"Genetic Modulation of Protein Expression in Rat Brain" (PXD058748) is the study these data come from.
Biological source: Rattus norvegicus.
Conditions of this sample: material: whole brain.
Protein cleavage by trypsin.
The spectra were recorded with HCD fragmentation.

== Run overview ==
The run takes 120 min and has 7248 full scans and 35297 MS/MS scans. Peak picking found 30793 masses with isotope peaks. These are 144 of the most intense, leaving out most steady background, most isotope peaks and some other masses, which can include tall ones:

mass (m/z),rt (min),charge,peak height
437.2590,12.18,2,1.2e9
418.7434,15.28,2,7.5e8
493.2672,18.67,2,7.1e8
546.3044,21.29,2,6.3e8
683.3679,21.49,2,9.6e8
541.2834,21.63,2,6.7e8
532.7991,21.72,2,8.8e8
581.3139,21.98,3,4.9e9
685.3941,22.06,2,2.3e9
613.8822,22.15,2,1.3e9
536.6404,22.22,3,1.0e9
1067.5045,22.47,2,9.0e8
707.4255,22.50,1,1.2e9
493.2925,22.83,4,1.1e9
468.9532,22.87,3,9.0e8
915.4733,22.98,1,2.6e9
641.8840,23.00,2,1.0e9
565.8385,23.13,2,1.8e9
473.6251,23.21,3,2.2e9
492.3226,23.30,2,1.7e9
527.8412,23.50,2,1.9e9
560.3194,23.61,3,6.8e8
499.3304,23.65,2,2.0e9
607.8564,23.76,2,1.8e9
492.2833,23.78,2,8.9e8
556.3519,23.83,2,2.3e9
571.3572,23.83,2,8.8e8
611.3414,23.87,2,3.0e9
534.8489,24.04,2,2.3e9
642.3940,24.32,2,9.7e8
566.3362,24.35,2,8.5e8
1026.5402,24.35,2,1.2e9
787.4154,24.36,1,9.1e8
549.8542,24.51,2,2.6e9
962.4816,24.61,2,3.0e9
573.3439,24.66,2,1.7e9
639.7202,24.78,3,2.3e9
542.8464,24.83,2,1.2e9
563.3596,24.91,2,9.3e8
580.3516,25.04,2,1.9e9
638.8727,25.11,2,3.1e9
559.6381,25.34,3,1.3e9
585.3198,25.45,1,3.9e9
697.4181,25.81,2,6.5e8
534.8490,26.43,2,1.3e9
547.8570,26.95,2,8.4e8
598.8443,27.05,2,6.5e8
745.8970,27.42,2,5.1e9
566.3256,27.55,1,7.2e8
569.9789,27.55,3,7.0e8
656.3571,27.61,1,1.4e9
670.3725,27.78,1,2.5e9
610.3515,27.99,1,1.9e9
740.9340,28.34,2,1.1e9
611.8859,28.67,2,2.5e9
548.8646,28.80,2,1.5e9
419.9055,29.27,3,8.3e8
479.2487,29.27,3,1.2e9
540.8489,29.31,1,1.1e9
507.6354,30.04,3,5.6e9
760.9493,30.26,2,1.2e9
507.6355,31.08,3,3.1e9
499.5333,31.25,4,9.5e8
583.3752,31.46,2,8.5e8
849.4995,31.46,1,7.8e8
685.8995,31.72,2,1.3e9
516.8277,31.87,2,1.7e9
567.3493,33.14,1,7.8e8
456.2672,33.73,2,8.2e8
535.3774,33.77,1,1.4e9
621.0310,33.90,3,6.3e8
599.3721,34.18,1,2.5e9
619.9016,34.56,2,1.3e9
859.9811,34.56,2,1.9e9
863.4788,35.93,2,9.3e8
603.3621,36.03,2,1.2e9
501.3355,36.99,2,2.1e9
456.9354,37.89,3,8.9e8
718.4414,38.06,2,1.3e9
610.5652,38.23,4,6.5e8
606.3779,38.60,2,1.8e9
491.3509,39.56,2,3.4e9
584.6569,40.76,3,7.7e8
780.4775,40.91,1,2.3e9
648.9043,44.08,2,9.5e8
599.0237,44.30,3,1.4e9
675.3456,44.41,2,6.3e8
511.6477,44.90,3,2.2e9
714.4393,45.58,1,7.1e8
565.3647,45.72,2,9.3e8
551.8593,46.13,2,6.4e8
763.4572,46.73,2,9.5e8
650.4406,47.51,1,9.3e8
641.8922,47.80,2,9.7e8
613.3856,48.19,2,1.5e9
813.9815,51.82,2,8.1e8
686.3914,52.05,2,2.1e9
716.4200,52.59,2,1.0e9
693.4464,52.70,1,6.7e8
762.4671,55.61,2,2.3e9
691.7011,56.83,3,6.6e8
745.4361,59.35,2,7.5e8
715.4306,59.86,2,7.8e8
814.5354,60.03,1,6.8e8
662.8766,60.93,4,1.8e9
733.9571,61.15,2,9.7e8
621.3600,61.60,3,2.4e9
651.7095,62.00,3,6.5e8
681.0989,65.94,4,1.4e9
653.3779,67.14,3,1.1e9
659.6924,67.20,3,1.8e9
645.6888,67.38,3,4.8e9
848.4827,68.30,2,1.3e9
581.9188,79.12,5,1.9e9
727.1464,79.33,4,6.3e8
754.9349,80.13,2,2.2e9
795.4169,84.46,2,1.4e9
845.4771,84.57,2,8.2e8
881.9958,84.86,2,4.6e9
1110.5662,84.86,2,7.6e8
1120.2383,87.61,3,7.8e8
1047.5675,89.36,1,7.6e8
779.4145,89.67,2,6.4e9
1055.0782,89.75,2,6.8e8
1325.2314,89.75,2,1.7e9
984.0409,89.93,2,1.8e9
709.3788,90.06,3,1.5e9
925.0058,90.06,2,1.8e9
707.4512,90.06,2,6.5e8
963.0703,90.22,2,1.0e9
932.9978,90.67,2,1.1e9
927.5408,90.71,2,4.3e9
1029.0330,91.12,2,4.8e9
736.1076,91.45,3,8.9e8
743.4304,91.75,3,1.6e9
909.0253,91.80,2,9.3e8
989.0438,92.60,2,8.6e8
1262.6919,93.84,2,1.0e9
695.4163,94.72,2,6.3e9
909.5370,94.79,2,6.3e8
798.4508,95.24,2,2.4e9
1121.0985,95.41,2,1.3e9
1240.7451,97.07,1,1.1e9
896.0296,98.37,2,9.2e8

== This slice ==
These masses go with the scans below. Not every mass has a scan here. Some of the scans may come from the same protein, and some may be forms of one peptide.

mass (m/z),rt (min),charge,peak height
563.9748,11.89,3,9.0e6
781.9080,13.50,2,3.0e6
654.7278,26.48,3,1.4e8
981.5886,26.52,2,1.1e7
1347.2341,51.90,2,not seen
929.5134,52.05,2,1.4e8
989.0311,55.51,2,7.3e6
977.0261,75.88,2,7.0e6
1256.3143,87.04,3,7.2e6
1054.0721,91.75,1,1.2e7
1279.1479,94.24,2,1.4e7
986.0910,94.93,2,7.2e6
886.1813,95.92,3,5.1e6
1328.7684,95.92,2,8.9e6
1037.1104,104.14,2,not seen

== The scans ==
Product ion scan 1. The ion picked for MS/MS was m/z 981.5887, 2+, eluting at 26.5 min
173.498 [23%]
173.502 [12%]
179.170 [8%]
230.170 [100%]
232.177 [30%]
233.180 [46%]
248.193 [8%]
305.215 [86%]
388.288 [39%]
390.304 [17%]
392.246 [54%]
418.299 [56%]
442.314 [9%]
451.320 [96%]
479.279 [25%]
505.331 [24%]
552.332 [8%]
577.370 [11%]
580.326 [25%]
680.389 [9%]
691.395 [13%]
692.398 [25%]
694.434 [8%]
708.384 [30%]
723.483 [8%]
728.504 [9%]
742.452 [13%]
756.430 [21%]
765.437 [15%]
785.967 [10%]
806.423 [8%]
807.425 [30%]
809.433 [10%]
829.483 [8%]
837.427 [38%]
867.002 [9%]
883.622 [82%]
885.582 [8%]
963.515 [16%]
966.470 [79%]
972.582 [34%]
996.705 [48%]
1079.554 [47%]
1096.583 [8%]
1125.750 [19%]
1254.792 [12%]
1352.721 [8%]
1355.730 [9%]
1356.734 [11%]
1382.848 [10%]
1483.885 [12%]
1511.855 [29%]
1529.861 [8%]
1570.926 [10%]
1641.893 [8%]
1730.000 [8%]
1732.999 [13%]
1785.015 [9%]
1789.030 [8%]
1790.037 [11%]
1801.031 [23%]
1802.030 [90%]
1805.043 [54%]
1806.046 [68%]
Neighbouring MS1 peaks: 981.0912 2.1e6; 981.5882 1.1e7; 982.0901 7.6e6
Likeliest peptide: [TMTpro]-SSTQEEIK[TMTpro]K[TMTpro] (almost certain)
Peak assignments:
451.32 → y1
883.62 → y2
996.71 → y3
1125.75 → y4
1254.79 → y5
1382.85 → y6
1483.89 → y7
742.45 → y7²⁺
1570.93 → y8
785.97 → y8²⁺
392.25 → b1
479.28 → b2
580.33 → b3
708.38 → b4
837.43 → b5
966.47 → b6
1079.55 → b7
1511.86 → b8
756.43 → b8²⁺
552.33 → a3
680.39 → a4
809.43 → a5
972.58 → precursor-H2O²⁺
305.22 → tag ion

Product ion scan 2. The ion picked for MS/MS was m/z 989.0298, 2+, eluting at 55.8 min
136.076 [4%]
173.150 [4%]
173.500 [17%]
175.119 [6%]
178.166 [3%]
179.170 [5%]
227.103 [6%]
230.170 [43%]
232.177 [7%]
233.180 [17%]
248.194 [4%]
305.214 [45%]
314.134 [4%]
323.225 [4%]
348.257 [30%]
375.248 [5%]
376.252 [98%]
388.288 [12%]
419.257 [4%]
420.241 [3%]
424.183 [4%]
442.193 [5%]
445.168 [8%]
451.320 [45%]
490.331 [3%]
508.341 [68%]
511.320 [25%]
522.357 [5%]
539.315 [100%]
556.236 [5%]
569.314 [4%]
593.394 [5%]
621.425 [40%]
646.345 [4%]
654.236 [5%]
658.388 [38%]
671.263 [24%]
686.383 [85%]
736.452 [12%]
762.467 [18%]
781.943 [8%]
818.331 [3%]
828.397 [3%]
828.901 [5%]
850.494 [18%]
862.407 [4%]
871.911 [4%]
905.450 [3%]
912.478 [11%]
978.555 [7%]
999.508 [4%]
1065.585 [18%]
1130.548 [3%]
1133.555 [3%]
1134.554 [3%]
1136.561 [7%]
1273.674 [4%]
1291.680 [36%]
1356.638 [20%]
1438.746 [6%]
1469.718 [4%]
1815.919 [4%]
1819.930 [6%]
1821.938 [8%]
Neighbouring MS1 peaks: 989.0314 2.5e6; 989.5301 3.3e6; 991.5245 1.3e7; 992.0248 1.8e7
Likeliest peptide: [TMTpro]-AYFPESQNDIGK[TMTpro] (almost certain)
Peak assignments:
451.32 → y1
508.34 → y2
621.43 → y3
736.45 → y4
850.49 → y5
978.56 → y6
1065.59 → y7
1291.68 → y9
646.35 → y9²⁺
1438.75 → y10
376.25 → b1
539.32 → b2
686.38 → b3
912.48 → b5
999.51 → b6
1356.64 → b9
1469.72 → b10
490.33 → y2-H2O
1273.67 → y9-H2O
348.26 → a1
511.32 → a2
658.39 → a3
227.10 → int. PE
314.13 → int. PES
442.19 → int. PESQ
445.17 → int. SQND
556.24 → int. PESQN
671.26 → int. PESQND
136.08 → Y immonium
305.21 → tag ion

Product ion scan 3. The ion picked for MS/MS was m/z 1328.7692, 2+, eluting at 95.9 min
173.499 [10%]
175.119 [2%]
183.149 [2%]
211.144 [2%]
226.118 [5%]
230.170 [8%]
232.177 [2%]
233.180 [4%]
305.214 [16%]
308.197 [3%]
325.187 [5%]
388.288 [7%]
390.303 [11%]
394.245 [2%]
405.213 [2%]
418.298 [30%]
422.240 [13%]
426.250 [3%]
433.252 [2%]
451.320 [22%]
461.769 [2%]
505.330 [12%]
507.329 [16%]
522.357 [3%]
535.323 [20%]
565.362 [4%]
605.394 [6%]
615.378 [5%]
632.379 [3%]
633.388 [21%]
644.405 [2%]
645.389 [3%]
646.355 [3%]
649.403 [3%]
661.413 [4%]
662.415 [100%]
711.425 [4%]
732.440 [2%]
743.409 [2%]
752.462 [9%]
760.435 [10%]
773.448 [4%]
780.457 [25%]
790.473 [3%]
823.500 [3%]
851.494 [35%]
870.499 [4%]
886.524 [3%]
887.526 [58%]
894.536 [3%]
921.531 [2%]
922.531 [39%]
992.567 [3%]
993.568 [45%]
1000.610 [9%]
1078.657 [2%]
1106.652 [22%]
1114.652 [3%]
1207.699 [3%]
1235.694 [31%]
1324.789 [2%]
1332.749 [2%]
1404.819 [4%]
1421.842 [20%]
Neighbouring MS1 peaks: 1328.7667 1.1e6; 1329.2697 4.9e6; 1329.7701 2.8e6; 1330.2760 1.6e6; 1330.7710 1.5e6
Likeliest peptide: [TMTpro]-LSQFAAALEPPLNLPQPNK[TMTpro] (almost certain)
Peak assignments:
451.32 → y1
565.36 → y2
662.42 → y3
790.47 → y4
887.53 → y5
1000.61 → y6
1114.65 → y7
1324.79 → y9
1421.84 → y10
711.43 → y10²⁺
418.30 → b1
505.33 → b2
633.39 → b3
780.46 → b4
851.49 → b5
922.53 → b6
993.57 → b7
1106.65 → b8
1235.69 → b9
1332.75 → b10
644.41 → y3-H2O
645.39 → y3-NH3
773.45 → y4-NH3
870.50 → y5-NH3
1404.82 → y10-NH3
615.38 → b3-H2O
390.30 → a1
605.39 → a3
752.46 → a4
823.50 → a5
894.54 → a6
1078.66 → a8
1207.70 → a9
183.15 → int. PL-CO
211.14 → int. PL
226.12 → int. PQ
308.20 → int. PPL
325.19 → int. PLN
422.24 → int. PPLN
535.32 → int. PPLNL
632.38 → int. PPLNLP
305.21 → tag ion

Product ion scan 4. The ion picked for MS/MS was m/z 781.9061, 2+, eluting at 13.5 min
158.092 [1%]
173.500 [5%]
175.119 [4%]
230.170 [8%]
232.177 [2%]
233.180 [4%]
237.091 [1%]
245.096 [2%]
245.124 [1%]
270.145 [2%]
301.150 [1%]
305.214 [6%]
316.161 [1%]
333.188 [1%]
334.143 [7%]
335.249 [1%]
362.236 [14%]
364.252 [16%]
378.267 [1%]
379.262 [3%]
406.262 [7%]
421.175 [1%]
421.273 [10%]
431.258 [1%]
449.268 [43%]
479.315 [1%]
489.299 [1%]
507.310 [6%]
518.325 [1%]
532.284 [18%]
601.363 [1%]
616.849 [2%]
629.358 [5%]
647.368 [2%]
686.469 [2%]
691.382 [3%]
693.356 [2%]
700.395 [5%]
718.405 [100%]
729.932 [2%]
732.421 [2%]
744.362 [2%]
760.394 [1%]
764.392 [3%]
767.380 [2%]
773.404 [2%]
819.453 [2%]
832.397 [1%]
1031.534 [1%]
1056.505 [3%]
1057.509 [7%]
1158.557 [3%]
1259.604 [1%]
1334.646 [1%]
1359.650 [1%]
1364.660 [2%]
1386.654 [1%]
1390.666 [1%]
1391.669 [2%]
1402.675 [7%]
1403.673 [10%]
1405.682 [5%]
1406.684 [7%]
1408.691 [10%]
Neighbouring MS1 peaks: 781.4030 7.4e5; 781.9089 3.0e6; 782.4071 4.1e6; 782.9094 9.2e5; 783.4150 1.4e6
Likeliest peptide: [TMTpro]-TTPQSPDAQASR (almost certain)
Peak assignments:
175.12 → y1
333.19 → y3
532.28 → y5
744.36 → y7
1056.51 → y10
406.26 → b1
507.31 → b2
732.42 → b4
819.45 → b5
1031.53 → b7
158.09 → y1-NH3
245.12 → y2-NH3
316.16 → y3-NH3
489.30 → b2-H2O
378.27 → a1
479.32 → a2
305.21 → tag ion

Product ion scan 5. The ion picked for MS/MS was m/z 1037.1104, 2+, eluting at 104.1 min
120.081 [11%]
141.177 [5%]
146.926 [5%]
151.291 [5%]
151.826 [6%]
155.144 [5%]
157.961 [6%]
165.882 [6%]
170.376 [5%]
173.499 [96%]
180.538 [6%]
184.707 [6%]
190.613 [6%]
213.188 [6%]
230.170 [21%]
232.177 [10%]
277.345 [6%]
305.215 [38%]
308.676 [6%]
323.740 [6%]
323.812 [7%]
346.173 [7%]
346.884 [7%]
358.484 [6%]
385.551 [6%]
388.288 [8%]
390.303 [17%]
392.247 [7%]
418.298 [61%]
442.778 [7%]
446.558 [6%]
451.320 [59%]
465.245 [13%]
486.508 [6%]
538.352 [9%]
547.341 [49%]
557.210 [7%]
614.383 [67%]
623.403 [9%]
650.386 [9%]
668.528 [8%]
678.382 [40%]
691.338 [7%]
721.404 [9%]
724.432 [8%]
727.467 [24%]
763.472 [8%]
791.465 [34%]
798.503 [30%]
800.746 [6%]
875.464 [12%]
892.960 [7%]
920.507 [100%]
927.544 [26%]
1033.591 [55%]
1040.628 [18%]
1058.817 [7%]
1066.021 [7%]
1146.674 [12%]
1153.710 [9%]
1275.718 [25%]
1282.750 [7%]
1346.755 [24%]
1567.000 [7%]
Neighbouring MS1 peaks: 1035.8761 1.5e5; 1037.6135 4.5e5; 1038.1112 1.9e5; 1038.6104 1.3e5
Likeliest peptide: [TMTpro]-LEMLEIIEAIYK[TMTpro] (almost certain)
Peak assignments:
451.32 → y1
614.38 → y2
727.47 → y3
798.50 → y4
927.54 → y5
1040.63 → y6
1153.71 → y7
1282.75 → y8
418.30 → b1
547.34 → b2
678.38 → b3
791.47 → b4
920.51 → b5
1033.59 → b6
1146.67 → b7
1275.72 → b8
1346.76 → b9
390.30 → a1
650.39 → a3
763.47 → a4
305.22 → tag ion

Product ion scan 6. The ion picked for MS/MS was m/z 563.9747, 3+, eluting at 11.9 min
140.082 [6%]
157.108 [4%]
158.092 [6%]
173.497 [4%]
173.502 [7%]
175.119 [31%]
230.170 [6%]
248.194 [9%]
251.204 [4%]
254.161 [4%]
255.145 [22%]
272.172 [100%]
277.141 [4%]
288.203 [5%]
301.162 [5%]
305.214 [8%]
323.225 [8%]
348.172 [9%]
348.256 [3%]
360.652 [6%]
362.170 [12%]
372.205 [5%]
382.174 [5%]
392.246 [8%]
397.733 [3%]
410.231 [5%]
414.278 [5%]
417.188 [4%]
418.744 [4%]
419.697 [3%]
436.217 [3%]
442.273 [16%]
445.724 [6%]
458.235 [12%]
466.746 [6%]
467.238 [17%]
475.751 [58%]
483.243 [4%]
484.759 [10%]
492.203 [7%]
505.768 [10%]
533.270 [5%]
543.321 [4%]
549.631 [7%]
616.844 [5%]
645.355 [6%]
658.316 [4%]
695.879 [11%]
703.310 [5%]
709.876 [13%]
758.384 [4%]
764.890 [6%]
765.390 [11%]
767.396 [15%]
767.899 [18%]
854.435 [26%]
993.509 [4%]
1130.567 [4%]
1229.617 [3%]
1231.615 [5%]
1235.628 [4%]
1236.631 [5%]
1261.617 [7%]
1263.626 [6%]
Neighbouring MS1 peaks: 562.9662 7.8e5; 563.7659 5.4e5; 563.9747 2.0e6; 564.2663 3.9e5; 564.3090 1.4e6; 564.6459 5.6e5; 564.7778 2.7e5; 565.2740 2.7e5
Likeliest peptide: [TMTpro]-HTHRPVAEGEPR (almost certain)
Peak assignments:
175.12 → y1
272.17 → y2
458.24 → y4
658.32 → y6
854.44 → y8
505.77 → y9²⁺
442.27 → b1
543.32 → b2
418.74 → b4²⁺
616.84 → b8²⁺
645.36 → b9²⁺
709.88 → b10²⁺
157.11 → y1-H2O
158.09 → y1-NH3
254.16 → y2-H2O
255.15 → y2-NH3
993.51 → y9-NH3
1130.57 → y10-NH3
1231.62 → y11-NH3
410.23 → b4-NH3²⁺
414.28 → a1
305.21 → tag ion

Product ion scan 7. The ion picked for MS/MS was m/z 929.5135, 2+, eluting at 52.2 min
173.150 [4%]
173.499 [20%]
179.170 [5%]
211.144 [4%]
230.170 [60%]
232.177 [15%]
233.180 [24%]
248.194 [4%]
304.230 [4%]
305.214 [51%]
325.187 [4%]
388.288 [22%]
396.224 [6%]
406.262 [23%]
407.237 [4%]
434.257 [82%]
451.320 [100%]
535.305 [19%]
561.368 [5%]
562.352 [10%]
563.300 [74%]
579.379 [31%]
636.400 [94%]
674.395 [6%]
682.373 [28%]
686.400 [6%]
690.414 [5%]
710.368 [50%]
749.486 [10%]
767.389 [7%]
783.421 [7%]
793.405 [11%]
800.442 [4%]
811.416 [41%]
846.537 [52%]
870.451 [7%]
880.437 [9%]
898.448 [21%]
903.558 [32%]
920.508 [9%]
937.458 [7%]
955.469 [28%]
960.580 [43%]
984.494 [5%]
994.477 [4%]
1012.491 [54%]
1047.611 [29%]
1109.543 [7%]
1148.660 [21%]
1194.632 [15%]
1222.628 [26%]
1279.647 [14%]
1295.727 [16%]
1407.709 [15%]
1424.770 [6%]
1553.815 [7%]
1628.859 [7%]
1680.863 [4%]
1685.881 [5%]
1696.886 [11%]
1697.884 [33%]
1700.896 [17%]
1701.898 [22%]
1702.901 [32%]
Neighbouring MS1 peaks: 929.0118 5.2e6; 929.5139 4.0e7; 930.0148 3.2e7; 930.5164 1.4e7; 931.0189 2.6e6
Likeliest peptide: [TMTpro]-EEFTSGGPLGQK[TMTpro] (almost certain)
Peak assignments:
451.32 → y1
579.38 → y2
636.40 → y3
749.49 → y4
846.54 → y5
903.56 → y6
960.58 → y7
1047.61 → y8
1148.66 → y9
1295.73 → y10
1424.77 → y11
434.26 → b1
563.30 → b2
710.37 → b3
811.42 → b4
898.45 → b5
955.47 → b6
1012.49 → b7
1109.54 → b8
1222.63 → b9
1279.65 → b10
1407.71 → b11
561.37 → y2-H2O
562.35 → y2-NH3
793.41 → b4-H2O
880.44 → b5-H2O
937.46 → b6-H2O
994.48 → b7-H2O
406.26 → a1
535.31 → a2
682.37 → a3
783.42 → a4
870.45 → a5
984.49 → a7
1194.63 → a9
920.51 → precursor-H2O²⁺
211.14 → int. PL
325.19 → int. GGPL
396.22 → int. PLGQ
305.21 → tag ion

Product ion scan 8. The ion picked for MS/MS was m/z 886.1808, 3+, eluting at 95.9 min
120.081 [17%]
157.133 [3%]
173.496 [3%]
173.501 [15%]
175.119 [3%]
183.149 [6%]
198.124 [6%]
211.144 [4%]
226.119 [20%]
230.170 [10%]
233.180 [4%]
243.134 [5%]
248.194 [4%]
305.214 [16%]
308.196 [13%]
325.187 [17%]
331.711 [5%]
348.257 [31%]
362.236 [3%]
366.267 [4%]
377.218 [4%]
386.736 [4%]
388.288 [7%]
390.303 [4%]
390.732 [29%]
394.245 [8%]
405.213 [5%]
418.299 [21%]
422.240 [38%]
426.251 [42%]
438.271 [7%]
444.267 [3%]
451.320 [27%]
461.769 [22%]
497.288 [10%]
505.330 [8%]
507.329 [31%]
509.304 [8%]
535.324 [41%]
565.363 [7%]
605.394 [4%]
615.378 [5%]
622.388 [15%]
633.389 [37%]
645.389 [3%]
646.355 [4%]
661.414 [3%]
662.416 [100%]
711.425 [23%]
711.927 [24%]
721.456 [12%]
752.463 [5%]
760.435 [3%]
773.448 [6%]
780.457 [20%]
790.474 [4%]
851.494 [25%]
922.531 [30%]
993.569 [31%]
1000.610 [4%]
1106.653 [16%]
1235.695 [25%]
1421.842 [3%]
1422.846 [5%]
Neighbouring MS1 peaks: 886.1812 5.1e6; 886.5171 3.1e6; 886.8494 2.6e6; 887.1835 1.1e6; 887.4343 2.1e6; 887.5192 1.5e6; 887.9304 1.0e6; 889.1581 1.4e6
The same neutral mass as scan 3, in a different charge state and at about the same time. The peaks in common include scan 3's b9, y1, y2, y3, y4, y6, y10 and y10²⁺.
Likeliest peptide: [TMTpro]-LSQFAAALEPPLNLPQPNK[TMTpro] (almost certain)
Peak assignments:
451.32 → y1
565.36 → y2
662.42 → y3
331.71 → y3²⁺
790.47 → y4
444.27 → y5²⁺
1000.61 → y6
1421.84 → y10
711.43 → y10²⁺
418.30 → b1
505.33 → b2
633.39 → b3
780.46 → b4
851.49 → b5
922.53 → b6
993.57 → b7
1106.65 → b8
1235.70 → b9
645.39 → y3-NH3
773.45 → y4-NH3
615.38 → b3-H2O
390.30 → a1
605.39 → a3
752.46 → a4
183.15 → int. PL-CO
198.12 → int. PQ-CO
211.14 → int. PL
226.12 → int. PQ
243.13 → int. LE
308.20 → int. PPL
325.19 → int. PLN
422.24 → int. PPLN
438.27 → int. PLNL
535.32 → int. PPLNL
120.08 → F immonium
305.21 → tag ion
711.93 → y10²⁺ isotope
1422.85 → y10 isotope

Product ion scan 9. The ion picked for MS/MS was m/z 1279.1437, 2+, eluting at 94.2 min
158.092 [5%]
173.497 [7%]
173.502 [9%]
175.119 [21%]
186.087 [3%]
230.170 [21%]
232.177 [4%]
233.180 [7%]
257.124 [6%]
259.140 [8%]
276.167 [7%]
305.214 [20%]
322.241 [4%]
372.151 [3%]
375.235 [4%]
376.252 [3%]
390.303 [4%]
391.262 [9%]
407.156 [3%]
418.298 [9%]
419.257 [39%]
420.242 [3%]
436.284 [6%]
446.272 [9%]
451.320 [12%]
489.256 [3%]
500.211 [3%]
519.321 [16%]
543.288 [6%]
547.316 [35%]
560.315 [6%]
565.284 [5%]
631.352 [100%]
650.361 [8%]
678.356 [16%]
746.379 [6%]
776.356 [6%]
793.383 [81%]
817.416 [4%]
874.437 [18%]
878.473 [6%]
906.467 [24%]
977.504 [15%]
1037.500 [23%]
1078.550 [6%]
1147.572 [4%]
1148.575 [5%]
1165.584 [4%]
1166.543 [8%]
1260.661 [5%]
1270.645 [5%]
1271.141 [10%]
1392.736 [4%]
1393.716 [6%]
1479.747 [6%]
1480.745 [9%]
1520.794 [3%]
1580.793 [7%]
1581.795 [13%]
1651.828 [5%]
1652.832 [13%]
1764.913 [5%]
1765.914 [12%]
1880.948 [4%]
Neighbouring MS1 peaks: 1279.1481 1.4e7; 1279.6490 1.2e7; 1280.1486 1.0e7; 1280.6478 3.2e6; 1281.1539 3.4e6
Likeliest peptide: [TMTpro]-NQMDIATSLLEYGADANAVTR (almost certain)
Peak assignments:
175.12 → y1
276.17 → y2
375.24 → y3
446.27 → y4
560.32 → y5
631.35 → y6
746.38 → y7
817.42 → y8
874.44 → y9
1037.50 → y10
1166.54 → y11
1479.75 → y14
1580.79 → y15
1651.83 → y16
1764.91 → y17
419.26 → b1
547.32 → b2
678.36 → b3
793.38 → b4
906.47 → b5
977.50 → b6
1078.55 → b7
1165.58 → b8
1520.79 → b11
158.09 → y1-NH3
259.14 → y2-NH3
543.29 → y5-NH3
776.36 → b4-NH3
1147.57 → b8-H2O
1260.66 → b9-H2O
391.26 → a1
519.32 → a2
650.36 → a3
878.47 → a5
1270.65 → precursor-NH3²⁺
186.09 → int. AN
257.12 → int. ANA
372.15 → int. ADAN
407.16 → int. YGAD
305.21 → tag ion
1148.58 → b8-H2O isotope
1271.14 → precursor-NH3²⁺ isotope
1480.75 → y14 isotope

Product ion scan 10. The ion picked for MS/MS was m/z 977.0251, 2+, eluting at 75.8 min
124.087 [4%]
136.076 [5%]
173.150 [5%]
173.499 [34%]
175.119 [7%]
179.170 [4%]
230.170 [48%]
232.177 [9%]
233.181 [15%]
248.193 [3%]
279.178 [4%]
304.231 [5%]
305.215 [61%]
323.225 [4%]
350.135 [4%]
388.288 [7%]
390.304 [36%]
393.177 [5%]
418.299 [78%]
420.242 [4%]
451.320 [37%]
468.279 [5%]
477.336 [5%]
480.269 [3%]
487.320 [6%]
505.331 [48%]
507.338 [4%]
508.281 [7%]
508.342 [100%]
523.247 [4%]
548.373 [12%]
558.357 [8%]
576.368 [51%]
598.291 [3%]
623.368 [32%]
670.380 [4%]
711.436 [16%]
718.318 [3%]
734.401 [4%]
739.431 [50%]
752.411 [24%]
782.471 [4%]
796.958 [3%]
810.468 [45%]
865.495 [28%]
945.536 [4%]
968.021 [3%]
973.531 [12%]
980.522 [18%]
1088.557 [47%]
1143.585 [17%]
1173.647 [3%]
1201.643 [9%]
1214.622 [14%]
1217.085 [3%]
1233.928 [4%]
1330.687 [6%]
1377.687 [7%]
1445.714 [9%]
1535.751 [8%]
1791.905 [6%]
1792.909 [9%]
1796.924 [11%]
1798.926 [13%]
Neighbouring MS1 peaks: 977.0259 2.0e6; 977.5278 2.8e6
Likeliest peptide: [TMTpro]-LSAYAYDIEDGK[TMTpro] (almost certain)
Peak assignments:
451.32 → y1
508.34 → y2
623.37 → y3
752.41 → y4
865.50 → y5
980.52 → y6
1143.59 → y7
1214.62 → y8
1377.69 → y9
1535.75 → y11
418.30 → b1
505.33 → b2
576.37 → b3
739.43 → b4
810.47 → b5
973.53 → b6
1088.56 → b7
1201.64 → b8
1330.69 → b9
1445.71 → b10
734.40 → y4-H2O
487.32 → b2-H2O
558.36 → b3-H2O
390.30 → a1
477.34 → a2
548.37 → a3
711.44 → a4
782.47 → a5
945.54 → a6
1173.65 → a8
968.02 → precursor-H2O²⁺
350.14 → int. AYD
393.18 → int. SAYA
136.08 → Y immonium
305.22 → tag ion

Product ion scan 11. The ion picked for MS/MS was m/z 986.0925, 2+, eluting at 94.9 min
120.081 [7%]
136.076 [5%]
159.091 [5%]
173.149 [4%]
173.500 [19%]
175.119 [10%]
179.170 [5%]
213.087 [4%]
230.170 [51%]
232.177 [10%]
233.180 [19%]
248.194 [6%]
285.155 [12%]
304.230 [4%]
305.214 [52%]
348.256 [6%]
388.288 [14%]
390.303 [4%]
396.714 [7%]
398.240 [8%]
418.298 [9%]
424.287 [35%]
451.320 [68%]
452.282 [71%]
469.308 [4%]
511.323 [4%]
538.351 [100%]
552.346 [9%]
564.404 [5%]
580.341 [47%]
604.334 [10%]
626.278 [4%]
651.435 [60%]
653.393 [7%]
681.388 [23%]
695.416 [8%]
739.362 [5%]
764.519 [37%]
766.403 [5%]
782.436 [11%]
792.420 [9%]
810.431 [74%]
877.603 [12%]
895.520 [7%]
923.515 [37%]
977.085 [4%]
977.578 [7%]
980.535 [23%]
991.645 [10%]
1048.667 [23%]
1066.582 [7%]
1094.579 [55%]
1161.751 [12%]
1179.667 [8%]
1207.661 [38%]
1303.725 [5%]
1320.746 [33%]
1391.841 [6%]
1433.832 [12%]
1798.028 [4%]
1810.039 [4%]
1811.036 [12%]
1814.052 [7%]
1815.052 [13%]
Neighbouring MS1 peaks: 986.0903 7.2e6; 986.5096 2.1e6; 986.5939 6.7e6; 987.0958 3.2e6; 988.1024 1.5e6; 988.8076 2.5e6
Likeliest peptide: [TMTpro]-FQTELGNLLISK[TMTpro] (almost certain)
Peak assignments:
451.32 → y1
538.35 → y2
651.44 → y3
764.52 → y4
877.60 → y5
991.65 → y6
1048.67 → y7
1161.75 → y8
1391.84 → y10
452.28 → b1
580.34 → b2
681.39 → b3
810.43 → b4
923.52 → b5
980.54 → b6
1094.58 → b7
1207.66 → b8
1320.75 → b9
1433.83 → b10
792.42 → b4-H2O
1303.73 → b9-NH3
424.29 → a1
552.35 → a2
653.39 → a3
782.44 → a4
895.52 → a5
1066.58 → a7
1179.67 → a8
977.09 → precursor-H2O²⁺
977.58 → precursor-NH3²⁺
285.16 → int. LGN
398.24 → int. LGNL
120.08 → F immonium
305.21 → tag ion

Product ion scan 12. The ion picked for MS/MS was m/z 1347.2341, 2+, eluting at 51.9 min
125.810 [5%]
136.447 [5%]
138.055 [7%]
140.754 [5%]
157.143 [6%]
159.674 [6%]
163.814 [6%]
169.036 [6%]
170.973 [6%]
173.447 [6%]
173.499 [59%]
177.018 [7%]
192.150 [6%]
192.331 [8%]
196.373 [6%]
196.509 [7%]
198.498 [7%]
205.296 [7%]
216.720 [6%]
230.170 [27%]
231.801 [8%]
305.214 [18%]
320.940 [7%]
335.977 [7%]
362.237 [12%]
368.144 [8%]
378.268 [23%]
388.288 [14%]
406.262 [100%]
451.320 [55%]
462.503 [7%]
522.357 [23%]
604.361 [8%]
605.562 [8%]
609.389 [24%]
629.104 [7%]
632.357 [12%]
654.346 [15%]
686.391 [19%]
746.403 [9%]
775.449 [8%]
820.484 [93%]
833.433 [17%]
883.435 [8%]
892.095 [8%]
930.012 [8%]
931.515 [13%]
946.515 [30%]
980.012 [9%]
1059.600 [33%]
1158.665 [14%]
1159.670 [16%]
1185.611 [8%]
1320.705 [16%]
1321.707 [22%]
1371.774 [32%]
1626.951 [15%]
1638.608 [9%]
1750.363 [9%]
Likeliest peptide: [TMTpro]-TPENSLIVTNPSSTQPNSAK[TMTpro] (almost certain)
Peak assignments:
451.32 → y1
522.36 → y2
609.39 → y3
820.48 → y5
1320.71 → y10
406.26 → b1
632.36 → b3
746.40 → b4
833.43 → b5
946.52 → b6
1059.60 → b7
1158.67 → b8
931.52 → y6-NH3
378.27 → a1
604.36 → a3
654.35 → int. PENSLI
305.21 → tag ion
1159.67 → b8 isotope
1321.71 → y10 isotope

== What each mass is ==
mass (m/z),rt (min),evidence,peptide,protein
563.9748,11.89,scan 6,[TMTpro]-HTHRPVAEGEPR,Cacna1a
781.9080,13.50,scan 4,[TMTpro]-TTPQSPDAQASR,Dgkh
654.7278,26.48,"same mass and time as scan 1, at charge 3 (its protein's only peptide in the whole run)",[TMTpro]-SSTQEEIK[TMTpro]K[TMTpro],Cfl2 (rests on one peptide)
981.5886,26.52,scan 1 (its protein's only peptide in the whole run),[TMTpro]-SSTQEEIK[TMTpro]K[TMTpro],Cfl2 (rests on one peptide)
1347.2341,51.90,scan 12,[TMTpro]-TPENSLIVTNPSSTQPNSAK[TMTpro],Cacna1a
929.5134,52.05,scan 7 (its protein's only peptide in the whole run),[TMTpro]-EEFTSGGPLGQK[TMTpro],Pafah1b1 (rests on one peptide)
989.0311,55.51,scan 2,[TMTpro]-AYFPESQNDIGK[TMTpro],Ank3
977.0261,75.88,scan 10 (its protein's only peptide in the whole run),[TMTpro]-LSAYAYDIEDGK[TMTpro],Mical3 (rests on one peptide)
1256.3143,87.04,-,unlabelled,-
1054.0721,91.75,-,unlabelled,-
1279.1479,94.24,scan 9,[TMTpro]-NQMDIATSLLEYGADANAVTR,Ank3
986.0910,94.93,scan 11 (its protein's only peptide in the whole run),[TMTpro]-FQTELGNLLISK[TMTpro],Gbp2 (rests on one peptide)
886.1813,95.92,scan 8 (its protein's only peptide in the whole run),[TMTpro]-LSQFAAALEPPLNLPQPNK[TMTpro],Scn1a (rests on one peptide)
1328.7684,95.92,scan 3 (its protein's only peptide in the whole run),[TMTpro]-LSQFAAALEPPLNLPQPNK[TMTpro],Scn1a (rests on one peptide)
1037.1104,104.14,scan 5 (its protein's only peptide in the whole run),[TMTpro]-LEMLEIIEAIYK[TMTpro],Hpcal4 (rests on one peptide)

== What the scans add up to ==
- Scans 2 and 9: 2 peptides of Ankyrin-3 (Ank3, O70511). These scans cover residues 650-670 and 2511-2522 of its 2622 residues.
- Scans 6 and 12: 2 peptides of Voltage-dependent P/Q-type calcium channel subunit alpha-1A (Cacna1a, P54282). These scans cover residues 914-925 and 1092-1111 of its 2212 residues.